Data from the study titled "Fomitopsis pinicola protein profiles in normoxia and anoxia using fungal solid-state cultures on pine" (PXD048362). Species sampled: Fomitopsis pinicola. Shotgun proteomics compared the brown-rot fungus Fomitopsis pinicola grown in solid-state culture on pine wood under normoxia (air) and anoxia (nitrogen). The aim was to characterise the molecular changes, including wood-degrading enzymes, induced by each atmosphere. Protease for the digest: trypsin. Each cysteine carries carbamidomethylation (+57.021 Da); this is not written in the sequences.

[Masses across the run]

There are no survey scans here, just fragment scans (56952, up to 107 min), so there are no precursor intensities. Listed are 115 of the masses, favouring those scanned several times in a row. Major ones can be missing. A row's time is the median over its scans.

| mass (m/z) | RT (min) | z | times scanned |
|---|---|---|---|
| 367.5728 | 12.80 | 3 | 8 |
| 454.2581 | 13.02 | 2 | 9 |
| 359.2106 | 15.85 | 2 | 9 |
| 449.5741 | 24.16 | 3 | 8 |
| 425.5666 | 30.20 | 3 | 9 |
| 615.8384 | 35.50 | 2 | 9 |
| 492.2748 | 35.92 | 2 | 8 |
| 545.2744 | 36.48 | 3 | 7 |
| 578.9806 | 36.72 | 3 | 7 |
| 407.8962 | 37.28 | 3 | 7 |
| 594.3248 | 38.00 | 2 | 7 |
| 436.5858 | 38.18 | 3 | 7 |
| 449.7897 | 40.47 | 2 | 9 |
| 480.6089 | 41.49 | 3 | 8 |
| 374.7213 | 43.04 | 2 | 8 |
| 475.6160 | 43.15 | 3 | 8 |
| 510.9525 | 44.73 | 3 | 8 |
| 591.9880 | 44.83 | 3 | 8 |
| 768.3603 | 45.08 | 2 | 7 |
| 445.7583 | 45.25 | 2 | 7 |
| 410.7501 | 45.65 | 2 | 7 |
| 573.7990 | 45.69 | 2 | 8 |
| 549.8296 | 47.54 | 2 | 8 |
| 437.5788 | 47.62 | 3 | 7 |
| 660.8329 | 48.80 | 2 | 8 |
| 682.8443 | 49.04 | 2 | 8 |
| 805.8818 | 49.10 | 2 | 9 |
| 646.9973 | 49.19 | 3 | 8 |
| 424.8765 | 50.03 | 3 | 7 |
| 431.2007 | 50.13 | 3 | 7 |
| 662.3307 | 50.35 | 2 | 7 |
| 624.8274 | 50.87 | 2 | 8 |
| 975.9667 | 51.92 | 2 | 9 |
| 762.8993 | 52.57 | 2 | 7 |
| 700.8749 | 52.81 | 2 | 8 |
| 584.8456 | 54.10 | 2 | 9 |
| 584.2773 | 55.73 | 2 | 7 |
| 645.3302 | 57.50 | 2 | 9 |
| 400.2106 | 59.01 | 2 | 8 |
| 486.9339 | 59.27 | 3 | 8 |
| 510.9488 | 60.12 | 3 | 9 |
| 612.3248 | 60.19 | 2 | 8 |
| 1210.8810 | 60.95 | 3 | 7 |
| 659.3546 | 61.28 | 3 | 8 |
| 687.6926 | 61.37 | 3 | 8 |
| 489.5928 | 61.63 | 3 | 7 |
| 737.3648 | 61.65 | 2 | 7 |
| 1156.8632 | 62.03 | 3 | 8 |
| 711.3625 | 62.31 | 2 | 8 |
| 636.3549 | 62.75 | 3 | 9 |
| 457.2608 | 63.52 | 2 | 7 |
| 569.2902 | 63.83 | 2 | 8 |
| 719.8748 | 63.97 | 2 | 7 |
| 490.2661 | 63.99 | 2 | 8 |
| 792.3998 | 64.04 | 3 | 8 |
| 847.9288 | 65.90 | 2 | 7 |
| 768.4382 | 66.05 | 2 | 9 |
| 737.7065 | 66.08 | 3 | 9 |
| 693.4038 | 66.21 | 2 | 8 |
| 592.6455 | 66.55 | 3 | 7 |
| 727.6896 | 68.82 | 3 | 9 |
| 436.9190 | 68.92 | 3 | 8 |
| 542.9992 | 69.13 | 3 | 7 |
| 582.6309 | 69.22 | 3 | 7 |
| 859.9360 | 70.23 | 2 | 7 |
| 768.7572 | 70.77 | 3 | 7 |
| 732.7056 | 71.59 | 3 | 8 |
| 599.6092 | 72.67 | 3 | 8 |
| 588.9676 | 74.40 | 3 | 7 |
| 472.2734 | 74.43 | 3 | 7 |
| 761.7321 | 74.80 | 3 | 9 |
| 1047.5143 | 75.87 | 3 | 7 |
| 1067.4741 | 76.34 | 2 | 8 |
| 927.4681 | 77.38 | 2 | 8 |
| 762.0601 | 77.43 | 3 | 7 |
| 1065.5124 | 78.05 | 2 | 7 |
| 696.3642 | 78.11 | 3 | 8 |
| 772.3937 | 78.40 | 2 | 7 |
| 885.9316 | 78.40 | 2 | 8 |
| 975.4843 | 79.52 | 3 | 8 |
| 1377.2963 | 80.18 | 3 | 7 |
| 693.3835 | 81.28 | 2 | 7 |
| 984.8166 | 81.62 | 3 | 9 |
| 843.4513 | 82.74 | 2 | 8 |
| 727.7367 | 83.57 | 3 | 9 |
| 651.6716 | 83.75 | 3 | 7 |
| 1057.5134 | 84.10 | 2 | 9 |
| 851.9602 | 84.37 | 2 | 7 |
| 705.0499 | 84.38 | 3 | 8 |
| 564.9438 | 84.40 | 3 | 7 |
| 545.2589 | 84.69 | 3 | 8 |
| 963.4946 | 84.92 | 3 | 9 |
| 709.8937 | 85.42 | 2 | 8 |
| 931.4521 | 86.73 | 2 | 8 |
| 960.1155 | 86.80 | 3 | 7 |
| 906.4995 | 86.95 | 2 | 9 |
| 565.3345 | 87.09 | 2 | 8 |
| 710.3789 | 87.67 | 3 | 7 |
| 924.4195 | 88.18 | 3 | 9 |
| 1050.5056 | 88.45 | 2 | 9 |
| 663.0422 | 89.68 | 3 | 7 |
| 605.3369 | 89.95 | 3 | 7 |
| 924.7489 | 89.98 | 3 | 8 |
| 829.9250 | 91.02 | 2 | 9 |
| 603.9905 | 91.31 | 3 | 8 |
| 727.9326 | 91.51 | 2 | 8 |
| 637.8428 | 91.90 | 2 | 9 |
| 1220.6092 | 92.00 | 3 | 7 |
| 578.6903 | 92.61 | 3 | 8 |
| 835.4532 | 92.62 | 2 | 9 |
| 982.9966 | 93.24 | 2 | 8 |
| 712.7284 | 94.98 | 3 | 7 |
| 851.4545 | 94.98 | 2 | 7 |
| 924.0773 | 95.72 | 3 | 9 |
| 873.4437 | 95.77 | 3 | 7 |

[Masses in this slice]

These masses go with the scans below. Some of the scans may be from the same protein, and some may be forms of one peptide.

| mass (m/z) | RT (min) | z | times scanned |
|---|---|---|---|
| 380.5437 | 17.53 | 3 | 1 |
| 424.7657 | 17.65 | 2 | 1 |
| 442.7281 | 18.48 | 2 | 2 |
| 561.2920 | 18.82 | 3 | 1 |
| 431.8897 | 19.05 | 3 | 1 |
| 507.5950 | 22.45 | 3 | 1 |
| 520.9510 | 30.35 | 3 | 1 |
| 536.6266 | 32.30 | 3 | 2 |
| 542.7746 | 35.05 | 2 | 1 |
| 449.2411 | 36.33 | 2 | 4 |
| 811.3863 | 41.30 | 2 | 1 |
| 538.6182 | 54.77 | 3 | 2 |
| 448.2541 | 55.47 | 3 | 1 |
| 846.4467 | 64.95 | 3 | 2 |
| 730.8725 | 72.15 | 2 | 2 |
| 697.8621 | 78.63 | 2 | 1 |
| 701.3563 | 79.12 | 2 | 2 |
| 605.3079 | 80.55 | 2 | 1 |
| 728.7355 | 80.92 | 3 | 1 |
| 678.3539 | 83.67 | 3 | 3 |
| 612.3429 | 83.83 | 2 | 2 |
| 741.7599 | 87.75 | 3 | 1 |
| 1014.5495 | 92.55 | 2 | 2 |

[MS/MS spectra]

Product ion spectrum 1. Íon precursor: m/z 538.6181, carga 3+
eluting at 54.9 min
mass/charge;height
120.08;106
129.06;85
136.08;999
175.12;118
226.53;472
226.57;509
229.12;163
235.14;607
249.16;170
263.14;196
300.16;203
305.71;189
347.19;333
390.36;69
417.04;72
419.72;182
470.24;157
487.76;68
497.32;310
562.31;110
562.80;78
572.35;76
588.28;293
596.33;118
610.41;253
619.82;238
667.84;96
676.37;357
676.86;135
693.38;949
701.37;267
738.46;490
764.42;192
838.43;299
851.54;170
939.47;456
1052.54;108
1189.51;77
ID: VYLDALTHLNNGQR
Probability correct: 0.99
Source protein: XPG-I domain-containing protein (FOMPIDRAFT_1059005, S8FXY2, Fomitopsis schrenkii)
Peak identities: imm Y 136.08 | y1 175.12 | internal LD 229.12 | a2 235.14 | b2 263.14 | internal LDA 300.16 | y7^2 419.72 | y8^2 470.24 | y10^2 562.31 | y5 588.28 | y11^2 619.82 | y12-17^2 667.84 | y12^2 676.37 | y6 701.37 | y7 838.43 | y8 939.47 | y9 1052.54
Looks chimeric with: RLNLLQLAPGGHLGR [z=3] - b4 497.32 | y6 596.33 | b5 610.41 | y7 693.38 | b6 738.46 | b7 851.54

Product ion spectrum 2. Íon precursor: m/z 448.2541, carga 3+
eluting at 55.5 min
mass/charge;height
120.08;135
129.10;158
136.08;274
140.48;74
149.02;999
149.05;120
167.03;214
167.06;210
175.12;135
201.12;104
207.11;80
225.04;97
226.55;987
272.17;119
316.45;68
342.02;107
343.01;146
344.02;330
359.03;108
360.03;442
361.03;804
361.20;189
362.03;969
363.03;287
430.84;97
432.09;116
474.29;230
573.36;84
ID: KDEIVANVIWR
Probability correct: 0.90
Source protein: XPG-I domain-containing protein (FOMPIDRAFT_1059005, S8FXY2, Fomitopsis schrenkii)
Peak identities: y1 175.12 | y2 361.20 | y3 474.29 | y4 573.36

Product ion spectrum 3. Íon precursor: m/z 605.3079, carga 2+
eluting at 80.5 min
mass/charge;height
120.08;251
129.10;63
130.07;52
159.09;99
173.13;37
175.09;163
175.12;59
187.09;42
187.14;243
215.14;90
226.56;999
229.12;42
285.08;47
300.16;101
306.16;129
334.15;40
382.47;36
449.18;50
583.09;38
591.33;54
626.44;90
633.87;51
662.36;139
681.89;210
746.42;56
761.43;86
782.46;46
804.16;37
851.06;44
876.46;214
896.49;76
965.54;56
ID: FWDVALTAMR
Probability correct: 0.99
Source protein: XPG-I domain-containing protein (FOMPIDRAFT_1059005, S8FXY2, Fomitopsis schrenkii)
Peak identities: imm F 120.08 | imm W 159.09 | y1 175.12 | y2 306.16 | b2 334.15 | b3 449.18 | y5 591.33 | y6 662.36 | y7 761.43 | y8 876.46

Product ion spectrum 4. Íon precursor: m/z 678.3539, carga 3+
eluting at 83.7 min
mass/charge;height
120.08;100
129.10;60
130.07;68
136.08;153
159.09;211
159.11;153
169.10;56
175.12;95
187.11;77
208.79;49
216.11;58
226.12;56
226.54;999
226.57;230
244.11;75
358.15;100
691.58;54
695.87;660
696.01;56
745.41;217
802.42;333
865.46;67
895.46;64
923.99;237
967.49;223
ID: VSGWNVPYSIVEEELRR
Probability correct: 0.90
Source protein: XPG-I domain-containing protein (FOMPIDRAFT_1059005, S8FXY2, Fomitopsis schrenkii)
Peak identities: imm Y 136.08 | imm W 159.09 | a2 159.11 | b2-18 169.10 | y1 175.12 | b2 187.11 | internal GW-28 216.11 | b3-18 226.12 | internal GW 244.11 | internal GWN 358.15 | y11^2 695.87 | y12^2 745.41 | y13^2 802.42 | y14^2 895.46 | y15^2 923.99 | y16^2 967.49

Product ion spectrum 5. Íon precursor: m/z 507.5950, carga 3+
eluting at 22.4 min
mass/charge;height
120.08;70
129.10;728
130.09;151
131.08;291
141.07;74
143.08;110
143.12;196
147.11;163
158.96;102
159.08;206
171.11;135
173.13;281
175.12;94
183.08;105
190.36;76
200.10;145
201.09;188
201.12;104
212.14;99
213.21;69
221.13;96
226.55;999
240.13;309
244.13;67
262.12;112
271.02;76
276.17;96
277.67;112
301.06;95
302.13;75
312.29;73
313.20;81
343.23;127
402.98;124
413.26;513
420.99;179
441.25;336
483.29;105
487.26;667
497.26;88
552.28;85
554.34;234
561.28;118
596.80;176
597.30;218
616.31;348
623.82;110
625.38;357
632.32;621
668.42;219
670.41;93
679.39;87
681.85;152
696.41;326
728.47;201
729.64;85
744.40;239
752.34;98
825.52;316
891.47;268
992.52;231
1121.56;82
ID: GTVAAETFKEPSQR
Probability correct: 0.99
Source protein: FAD-binding PCMH-type domain-containing protein (FOMPIDRAFT_90942, S8FYJ2, Fomitopsis schrenkii)
Peak identities: imm F 120.08 | a2 131.08 | b2-18 141.07 | b2 159.08 | y1 175.12 | b3-18 240.13 | y4^2 244.13 | internal AET 302.13 | y4 487.26 | y9-18^2 552.28 | y9^2 561.28 | y10^2 596.80 | y10^2 M+1 597.30 | y5 616.31 | y11^2 632.32 | y12^2 681.85 | y6 744.40 | y7 891.47 | y8 992.52 | y9 1121.56
Looks chimeric with: RGQVIAAPGSIKPVK [z=3] - y1 147.11 | y3 343.23 | b4 441.25 | b5 554.34 | b6 625.38 | b7 696.41 | y7 728.47 | y8 825.52

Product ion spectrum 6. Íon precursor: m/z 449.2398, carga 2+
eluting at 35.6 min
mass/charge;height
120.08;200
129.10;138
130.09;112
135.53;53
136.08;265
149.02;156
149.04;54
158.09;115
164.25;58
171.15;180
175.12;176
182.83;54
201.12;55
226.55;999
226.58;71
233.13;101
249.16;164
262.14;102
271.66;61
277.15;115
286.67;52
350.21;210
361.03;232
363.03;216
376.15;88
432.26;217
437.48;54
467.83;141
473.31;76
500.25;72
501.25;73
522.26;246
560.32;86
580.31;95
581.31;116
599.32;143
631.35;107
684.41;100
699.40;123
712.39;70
ID: IYVPYDK
Probability correct: 0.85
Alternatives: none of these, 0.15
Source protein: FAD/NAD-binding domain-containing protein (FOMPIDRAFT_97467, S8F070, Fomitopsis schrenkii)
Peak identities: y1-18 129.10 | y1-17 130.09 | imm Y 136.08 | a2 249.16 | y2 262.14 | b2 277.15 | y4 522.26
Looks chimeric with: IDRDVLAQSGIR [z=3] - y1 175.12 | y4 432.26 | b4 500.25 | y5 560.32 | y6 631.35 | b6 712.39

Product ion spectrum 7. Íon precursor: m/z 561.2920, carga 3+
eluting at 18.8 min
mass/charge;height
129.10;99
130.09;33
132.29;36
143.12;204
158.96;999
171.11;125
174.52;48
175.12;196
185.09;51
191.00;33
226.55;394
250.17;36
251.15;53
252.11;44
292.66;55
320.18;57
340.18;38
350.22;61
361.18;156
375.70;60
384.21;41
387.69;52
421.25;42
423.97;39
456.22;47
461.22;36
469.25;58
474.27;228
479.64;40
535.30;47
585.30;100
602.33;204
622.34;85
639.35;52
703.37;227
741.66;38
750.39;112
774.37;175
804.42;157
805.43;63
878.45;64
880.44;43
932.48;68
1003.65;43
ID: AVLHNSQQTTQLADR
Probability correct: 0.99
Source protein: XPG-I domain-containing protein (FOMPIDRAFT_1059005, S8FXY2, Fomitopsis schrenkii)
Peak identities: a2 143.12 | b2 171.11 | y1 175.12 | internal LH 251.15 | internal HN 252.11 | y5-18^2 292.66 | internal VLH 350.22 | y3 361.18 | b7^2 375.70 | b4 421.25 | y4 474.27 | b5 535.30 | y5-17 585.30 | y5 602.33 | b6 622.34 | y6 703.37 | b7 750.39 | y7 804.42 | b8 878.45 | y8 932.48

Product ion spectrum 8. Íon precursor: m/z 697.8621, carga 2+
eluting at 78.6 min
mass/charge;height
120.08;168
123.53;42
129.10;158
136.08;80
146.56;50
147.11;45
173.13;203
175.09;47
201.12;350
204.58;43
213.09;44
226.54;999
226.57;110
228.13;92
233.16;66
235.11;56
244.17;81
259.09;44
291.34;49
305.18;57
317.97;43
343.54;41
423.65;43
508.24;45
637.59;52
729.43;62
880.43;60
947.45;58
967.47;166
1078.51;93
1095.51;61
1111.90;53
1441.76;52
ID: SLVQSAEDFLGTK
Probability correct: 0.90
Source protein: Actin-like ATPase domain-containing protein (FOMPIDRAFT_1168206, S8DXH0, Fomitopsis schrenkii)
Peak identities: imm F 120.08 | y1-18 129.10 | y1 147.11 | a2 173.13 | b2 201.12 | y3 305.18 | y8 880.43 | y9 967.47 | y10-17 1078.51

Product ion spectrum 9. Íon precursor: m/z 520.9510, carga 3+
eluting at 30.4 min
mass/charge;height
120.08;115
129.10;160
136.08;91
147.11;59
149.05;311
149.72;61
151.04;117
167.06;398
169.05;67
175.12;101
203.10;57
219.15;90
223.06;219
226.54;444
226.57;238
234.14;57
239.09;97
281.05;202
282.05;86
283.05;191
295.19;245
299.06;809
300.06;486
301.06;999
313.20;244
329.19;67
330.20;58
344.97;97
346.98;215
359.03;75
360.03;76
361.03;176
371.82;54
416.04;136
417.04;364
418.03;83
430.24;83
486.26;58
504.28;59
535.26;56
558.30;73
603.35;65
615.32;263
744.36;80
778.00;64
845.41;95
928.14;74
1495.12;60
ID: FVKEVITEGQTGPR
Probability correct: 0.90
Source protein: XPG-I domain-containing protein (FOMPIDRAFT_1059005, S8FXY2, Fomitopsis schrenkii)
Peak identities: imm F 120.08 | y1 175.12 | a2 219.15 | y3 329.19 | y4 430.24 | b4 504.28 | y5 558.30 | b5 603.35 | y6 615.32 | y7 744.36 | y8 845.41

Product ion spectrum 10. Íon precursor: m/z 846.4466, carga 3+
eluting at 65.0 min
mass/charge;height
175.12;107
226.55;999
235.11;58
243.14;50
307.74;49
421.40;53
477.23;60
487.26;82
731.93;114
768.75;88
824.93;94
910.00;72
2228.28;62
ID: YALELEGLKGTVAAETFKEPSQR
Probability correct: 0.90
Source protein: FAD-binding PCMH-type domain-containing protein (FOMPIDRAFT_90942, S8FYJ2, Fomitopsis schrenkii)
Peak identities: y1 175.12 | b2 235.11 | b4 477.23 | y4 487.26 | y15^2 824.93 | y17^2 910.00

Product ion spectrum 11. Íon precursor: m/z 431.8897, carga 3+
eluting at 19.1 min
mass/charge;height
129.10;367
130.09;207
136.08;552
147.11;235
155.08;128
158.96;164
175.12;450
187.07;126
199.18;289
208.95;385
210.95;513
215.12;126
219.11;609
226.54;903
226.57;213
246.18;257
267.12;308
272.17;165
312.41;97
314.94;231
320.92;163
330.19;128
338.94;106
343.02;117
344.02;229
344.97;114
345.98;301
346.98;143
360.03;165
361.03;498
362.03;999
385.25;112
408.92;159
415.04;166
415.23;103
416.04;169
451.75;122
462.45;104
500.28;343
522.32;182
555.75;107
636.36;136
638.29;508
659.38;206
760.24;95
ID: unknown

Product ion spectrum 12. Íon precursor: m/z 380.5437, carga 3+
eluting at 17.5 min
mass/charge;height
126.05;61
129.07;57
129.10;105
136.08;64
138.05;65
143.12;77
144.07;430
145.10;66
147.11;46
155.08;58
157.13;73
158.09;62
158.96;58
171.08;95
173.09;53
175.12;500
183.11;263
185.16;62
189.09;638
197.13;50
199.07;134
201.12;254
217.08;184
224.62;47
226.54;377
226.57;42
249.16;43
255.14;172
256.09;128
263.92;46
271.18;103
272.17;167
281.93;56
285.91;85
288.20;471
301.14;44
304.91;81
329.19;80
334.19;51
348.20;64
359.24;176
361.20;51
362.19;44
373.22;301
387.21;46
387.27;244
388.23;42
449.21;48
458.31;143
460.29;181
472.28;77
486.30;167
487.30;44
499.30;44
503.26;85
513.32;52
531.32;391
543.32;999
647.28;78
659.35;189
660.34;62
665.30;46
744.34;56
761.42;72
ID: QLHSESAVLR
Probability correct: 0.99
Source protein: XPG-I domain-containing protein (FOMPIDRAFT_1059005, S8FXY2, Fomitopsis schrenkii)
Peak identities: y1-17 158.09 | y1 175.12 | b4-18^2 224.62 | y2-17 271.18 | y2 288.20 | b3-18 361.20 | b3-17 362.19 | y3 387.27 | b4-17 449.21 | y4 458.31 | b6-17 665.30 | y7 761.42

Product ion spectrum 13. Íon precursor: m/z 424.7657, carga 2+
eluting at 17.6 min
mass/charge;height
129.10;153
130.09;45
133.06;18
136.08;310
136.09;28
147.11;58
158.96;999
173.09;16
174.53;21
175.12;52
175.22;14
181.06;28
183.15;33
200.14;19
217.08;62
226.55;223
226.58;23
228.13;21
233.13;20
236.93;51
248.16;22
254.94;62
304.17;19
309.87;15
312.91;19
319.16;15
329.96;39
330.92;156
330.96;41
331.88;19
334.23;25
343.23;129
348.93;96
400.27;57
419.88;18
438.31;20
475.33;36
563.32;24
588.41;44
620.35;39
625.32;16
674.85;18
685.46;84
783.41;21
ID: YPLKVTK
Probability correct: 0.98
Source protein: FAD-binding PCMH-type domain-containing protein (FOMPIDRAFT_90942, S8FYJ2, Fomitopsis schrenkii)
Peak identities: y1-18 129.10 | y1-17 130.09 | imm Y 136.08 | y1 147.11 | a2 233.13 | y2 248.16 | y6-18^2 334.23 | y6^2 343.23 | internal PLKV 438.31 | y4 475.33 | y5 588.41 | y6 685.46

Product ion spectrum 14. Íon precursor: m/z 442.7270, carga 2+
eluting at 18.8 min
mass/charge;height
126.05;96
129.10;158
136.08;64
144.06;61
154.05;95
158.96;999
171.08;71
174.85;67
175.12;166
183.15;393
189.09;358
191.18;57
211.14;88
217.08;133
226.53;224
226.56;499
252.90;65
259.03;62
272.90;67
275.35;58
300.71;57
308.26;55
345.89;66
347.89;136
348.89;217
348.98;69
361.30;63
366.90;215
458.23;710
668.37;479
ID: SEPIPGER
Probability correct: 0.85
Alternatives: none of these, 0.15
Source protein: Actin-like ATPase domain-containing protein (FOMPIDRAFT_1168206, S8DXH0, Fomitopsis schrenkii)
Peak identities: y1 175.12 | a2 189.09 | b2 217.08 | y4 458.23 | y6 668.37

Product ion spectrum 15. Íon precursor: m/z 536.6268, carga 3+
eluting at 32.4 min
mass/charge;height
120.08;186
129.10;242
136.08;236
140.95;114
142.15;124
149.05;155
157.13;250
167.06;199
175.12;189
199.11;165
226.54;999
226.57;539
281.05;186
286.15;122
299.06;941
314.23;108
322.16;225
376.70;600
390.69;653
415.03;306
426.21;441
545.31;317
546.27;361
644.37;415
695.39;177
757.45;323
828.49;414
ID: ERPYPHAIVAGIER
Probability correct: 0.99
Source protein: FAD-binding PCMH-type domain-containing protein (FOMPIDRAFT_90942, S8FYJ2, Fomitopsis schrenkii)
Peak identities: imm Y 136.08 | y1 175.12 | b2 286.15 | b5^2 322.16 | b6^2 390.69 | b7^2 426.21 | y5 545.31 | b4 546.27 | y6 644.37 | y7 757.45 | y8 828.49

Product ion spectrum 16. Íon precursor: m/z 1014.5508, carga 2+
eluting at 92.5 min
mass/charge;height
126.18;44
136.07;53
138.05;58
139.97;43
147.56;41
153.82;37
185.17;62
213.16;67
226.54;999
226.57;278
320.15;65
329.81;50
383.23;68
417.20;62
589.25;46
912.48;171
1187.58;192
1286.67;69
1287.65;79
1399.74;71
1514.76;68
ID: VITSIDLVSSTPTFSFVSK
Probability correct: 0.90
Source protein: XPG-I domain-containing protein (FOMPIDRAFT_1059005, S8FXY2, Fomitopsis schrenkii)
Peak identities: a2 185.17 | b2 213.16 | b4-18 383.23 | internal TSID 417.20 | y8 912.48 | y11 1187.58 | y12 1286.67 | y13 1399.74 | y14 1514.76

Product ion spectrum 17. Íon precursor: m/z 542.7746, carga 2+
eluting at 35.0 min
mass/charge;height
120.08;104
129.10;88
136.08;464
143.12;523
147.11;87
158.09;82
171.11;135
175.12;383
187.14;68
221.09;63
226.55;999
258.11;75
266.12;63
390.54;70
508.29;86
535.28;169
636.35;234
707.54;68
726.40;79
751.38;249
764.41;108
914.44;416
ID: AVYDQVYAR
Probability correct: 0.99
Source protein: Actin-like ATPase domain-containing protein (FOMPIDRAFT_1168206, S8DXH0, Fomitopsis schrenkii)
Peak identities: imm Y 136.08 | a2 143.12 | y1-17 158.09 | b2 171.11 | y1 175.12 | y4 508.29 | y5 636.35 | y6 751.38 | y7 914.44

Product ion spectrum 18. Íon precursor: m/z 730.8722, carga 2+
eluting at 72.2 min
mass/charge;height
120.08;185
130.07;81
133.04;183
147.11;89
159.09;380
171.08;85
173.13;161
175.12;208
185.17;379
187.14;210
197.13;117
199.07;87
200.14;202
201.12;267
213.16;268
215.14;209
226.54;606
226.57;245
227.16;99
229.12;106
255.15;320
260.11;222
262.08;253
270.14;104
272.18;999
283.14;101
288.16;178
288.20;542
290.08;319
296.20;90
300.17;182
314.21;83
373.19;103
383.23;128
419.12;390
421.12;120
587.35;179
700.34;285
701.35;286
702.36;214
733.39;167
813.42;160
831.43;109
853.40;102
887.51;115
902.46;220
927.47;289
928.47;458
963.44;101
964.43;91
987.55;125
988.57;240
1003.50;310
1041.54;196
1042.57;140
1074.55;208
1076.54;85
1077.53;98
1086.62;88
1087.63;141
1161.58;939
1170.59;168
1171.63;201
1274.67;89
ID: not identified

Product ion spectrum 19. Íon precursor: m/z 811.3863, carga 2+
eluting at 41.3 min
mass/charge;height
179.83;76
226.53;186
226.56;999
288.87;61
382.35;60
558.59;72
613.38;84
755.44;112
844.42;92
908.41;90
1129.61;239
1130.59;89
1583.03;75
ID: TSCGSPNYAAPEVIR
Probability correct: 0.60
Alternatives: none of these, 0.40
Source protein: non-specific serine/threonine protein kinase (FOMPIDRAFT_1149531, S8DXQ3, Fomitopsis schrenkii), if the peptide is right
Peak identities: y5 613.38 | y7 755.44 | y10 1129.61

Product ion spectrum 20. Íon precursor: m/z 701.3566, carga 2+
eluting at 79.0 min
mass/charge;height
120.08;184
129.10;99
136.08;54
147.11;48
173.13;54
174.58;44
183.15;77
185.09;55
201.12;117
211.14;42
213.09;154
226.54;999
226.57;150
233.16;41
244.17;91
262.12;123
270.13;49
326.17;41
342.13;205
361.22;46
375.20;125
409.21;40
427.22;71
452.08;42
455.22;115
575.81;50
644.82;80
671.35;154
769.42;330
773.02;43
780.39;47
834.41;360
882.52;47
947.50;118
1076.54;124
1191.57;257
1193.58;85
ID: LPDEIYFYVSR
Probability correct: 0.99
Source protein: XPG-I domain-containing protein (FOMPIDRAFT_1059005, S8FXY2, Fomitopsis schrenkii)
Peak identities: imm F 120.08 | imm Y 136.08 | a2 183.15 | b2 211.14 | b3 326.17 | internal PDE 342.13 | y3 361.22 | a4 427.22 | b4 455.22 | y10^2 644.82 | y5 671.35 | y6 834.41 | y7 947.50 | y8 1076.54 | y9 1191.57

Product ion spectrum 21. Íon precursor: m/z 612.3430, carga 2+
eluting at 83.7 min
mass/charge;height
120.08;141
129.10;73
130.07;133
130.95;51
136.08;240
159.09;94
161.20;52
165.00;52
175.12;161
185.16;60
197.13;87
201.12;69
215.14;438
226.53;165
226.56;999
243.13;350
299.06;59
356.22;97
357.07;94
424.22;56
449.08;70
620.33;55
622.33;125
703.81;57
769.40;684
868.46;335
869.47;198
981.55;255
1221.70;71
ID: ELLVFNSFVR
Probability correct: 0.99
Source protein: XPG-I domain-containing protein (FOMPIDRAFT_1059005, S8FXY2, Fomitopsis schrenkii)
Peak identities: imm F 120.08 | y1 175.12 | a2 215.14 | b2 243.13 | b3 356.22 | y5 622.33 | y6 769.40 | y7 868.46 | y8 981.55

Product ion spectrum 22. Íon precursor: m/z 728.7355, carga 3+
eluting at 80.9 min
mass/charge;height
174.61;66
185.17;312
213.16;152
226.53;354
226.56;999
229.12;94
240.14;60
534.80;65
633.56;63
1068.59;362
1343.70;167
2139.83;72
Against scan 16, the neutral mass is about 156.10 Da heavier. Recurring here: that scan's b2. Moved by the same mass: that scan's y8 to 1068.59 (y9 here), y11 to 1343.70 (y12 here).
ID: VITSIDLVSSTPTFSFVSKR
Probability correct: 0.60
Alternatives: none of these, 0.40
Source protein: XPG-I domain-containing protein (FOMPIDRAFT_1059005, S8FXY2, Fomitopsis schrenkii), if the peptide is right
Peak identities: a2 185.17 | b2 213.16 | y9^2 534.80 | y9 1068.59 | y12 1343.70

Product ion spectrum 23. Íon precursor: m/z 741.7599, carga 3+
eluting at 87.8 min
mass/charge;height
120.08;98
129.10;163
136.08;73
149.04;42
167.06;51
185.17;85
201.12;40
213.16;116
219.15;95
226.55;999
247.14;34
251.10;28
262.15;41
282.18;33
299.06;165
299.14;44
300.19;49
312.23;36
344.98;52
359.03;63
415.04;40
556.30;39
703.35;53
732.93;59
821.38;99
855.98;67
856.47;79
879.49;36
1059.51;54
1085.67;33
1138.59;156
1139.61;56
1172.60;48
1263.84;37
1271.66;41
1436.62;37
ID: VLSIVPLSFKPQPWSAPLSR via the M+1 peak
Probability correct: 0.75
Alternatives: none of these, 0.25
Source protein: XPG-I domain-containing protein (FOMPIDRAFT_1059005, S8FXY2, Fomitopsis schrenkii), if the peptide is right
Peak identities: imm F 120.08 | a2 185.17 | b2 213.16 | y2 262.15 | b3-18 282.18 | b3 300.19 | y15^2 855.98 | y15^2 M+1 856.47

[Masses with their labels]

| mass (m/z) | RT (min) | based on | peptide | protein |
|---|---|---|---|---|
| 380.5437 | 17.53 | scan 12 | QLHSESAVLR | XPG-I domain-containing protein (S8FXY2) |
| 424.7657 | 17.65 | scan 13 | YPLKVTK | FAD-binding PCMH-type domain-containing protein (S8FYJ2) |
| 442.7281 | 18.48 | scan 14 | SEPIPGER | Actin-like ATPase domain-containing protein (S8DXH0) |
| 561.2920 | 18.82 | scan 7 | AVLHNSQQTTQLADR | XPG-I domain-containing protein (S8FXY2) |
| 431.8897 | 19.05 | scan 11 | not assigned | - |
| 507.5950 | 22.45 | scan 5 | GTVAAETFKEPSQR | FAD-binding PCMH-type domain-containing protein (S8FYJ2) |
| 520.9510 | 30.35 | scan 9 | FVKEVITEGQTGPR | XPG-I domain-containing protein (S8FXY2) |
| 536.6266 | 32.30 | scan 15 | ERPYPHAIVAGIER | FAD-binding PCMH-type domain-containing protein (S8FYJ2) |
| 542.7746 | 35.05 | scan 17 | AVYDQVYAR | Actin-like ATPase domain-containing protein (S8DXH0) |
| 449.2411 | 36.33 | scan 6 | IYVPYDK | FAD/NAD-binding domain-containing protein (S8F070) |
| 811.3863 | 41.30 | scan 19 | TSCGSPNYAAPEVIR (uncertain) | non-specific serine/threonine protein kinase (S8DXQ3), if the peptide is right |
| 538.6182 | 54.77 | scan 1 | VYLDALTHLNNGQR | XPG-I domain-containing protein (S8FXY2) |
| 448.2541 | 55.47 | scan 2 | KDEIVANVIWR | XPG-I domain-containing protein (S8FXY2) |
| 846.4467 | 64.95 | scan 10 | YALELEGLKGTVAAETFKEPSQR | FAD-binding PCMH-type domain-containing protein (S8FYJ2) |
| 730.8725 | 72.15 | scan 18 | not assigned | - |
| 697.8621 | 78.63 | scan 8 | SLVQSAEDFLGTK | Actin-like ATPase domain-containing protein (S8DXH0) |
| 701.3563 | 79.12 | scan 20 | LPDEIYFYVSR | XPG-I domain-containing protein (S8FXY2) |
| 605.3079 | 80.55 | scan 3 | FWDVALTAMR | XPG-I domain-containing protein (S8FXY2) |
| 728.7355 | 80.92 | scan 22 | VITSIDLVSSTPTFSFVSKR (uncertain) | XPG-I domain-containing protein (S8FXY2), if the peptide is right |
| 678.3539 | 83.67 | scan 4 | VSGWNVPYSIVEEELRR | XPG-I domain-containing protein (S8FXY2) |
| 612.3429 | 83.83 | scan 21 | ELLVFNSFVR | XPG-I domain-containing protein (S8FXY2) |
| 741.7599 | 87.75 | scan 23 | VLSIVPLSFKPQPWSAPLSR via the M+1 peak (uncertain) | XPG-I domain-containing protein (S8FXY2), if the peptide is right |
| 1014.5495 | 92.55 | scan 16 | VITSIDLVSSTPTFSFVSK | XPG-I domain-containing protein (S8FXY2) |

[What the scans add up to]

- Scans 1, 2, 3, 4, 7, 9, 12, 16, 20 and 21: 10 peptides of XPG-I domain-containing protein (FOMPIDRAFT_1059005, S8FXY2, Fomitopsis schrenkii). These scans cover residues 194-212, 346-356, 389-402, 435-466, 504-514, 615-624, 677-690 and 730-749 of its 767 residues. Scans 22 and 23 may belong here too.
- Scans 5, 10, 13 and 15: 4 peptides of FAD-binding PCMH-type domain-containing protein (FOMPIDRAFT_90942, S8FYJ2, Fomitopsis schrenkii). These scans cover residues 35-55 and 85-107 of its 526 residues.
- Scans 8, 14 and 17: 3 peptides of Actin-like ATPase domain-containing protein (FOMPIDRAFT_1168206, S8DXH0, Fomitopsis schrenkii). These scans cover residues 146-153, 167-179 and 360-368 of its 628 residues.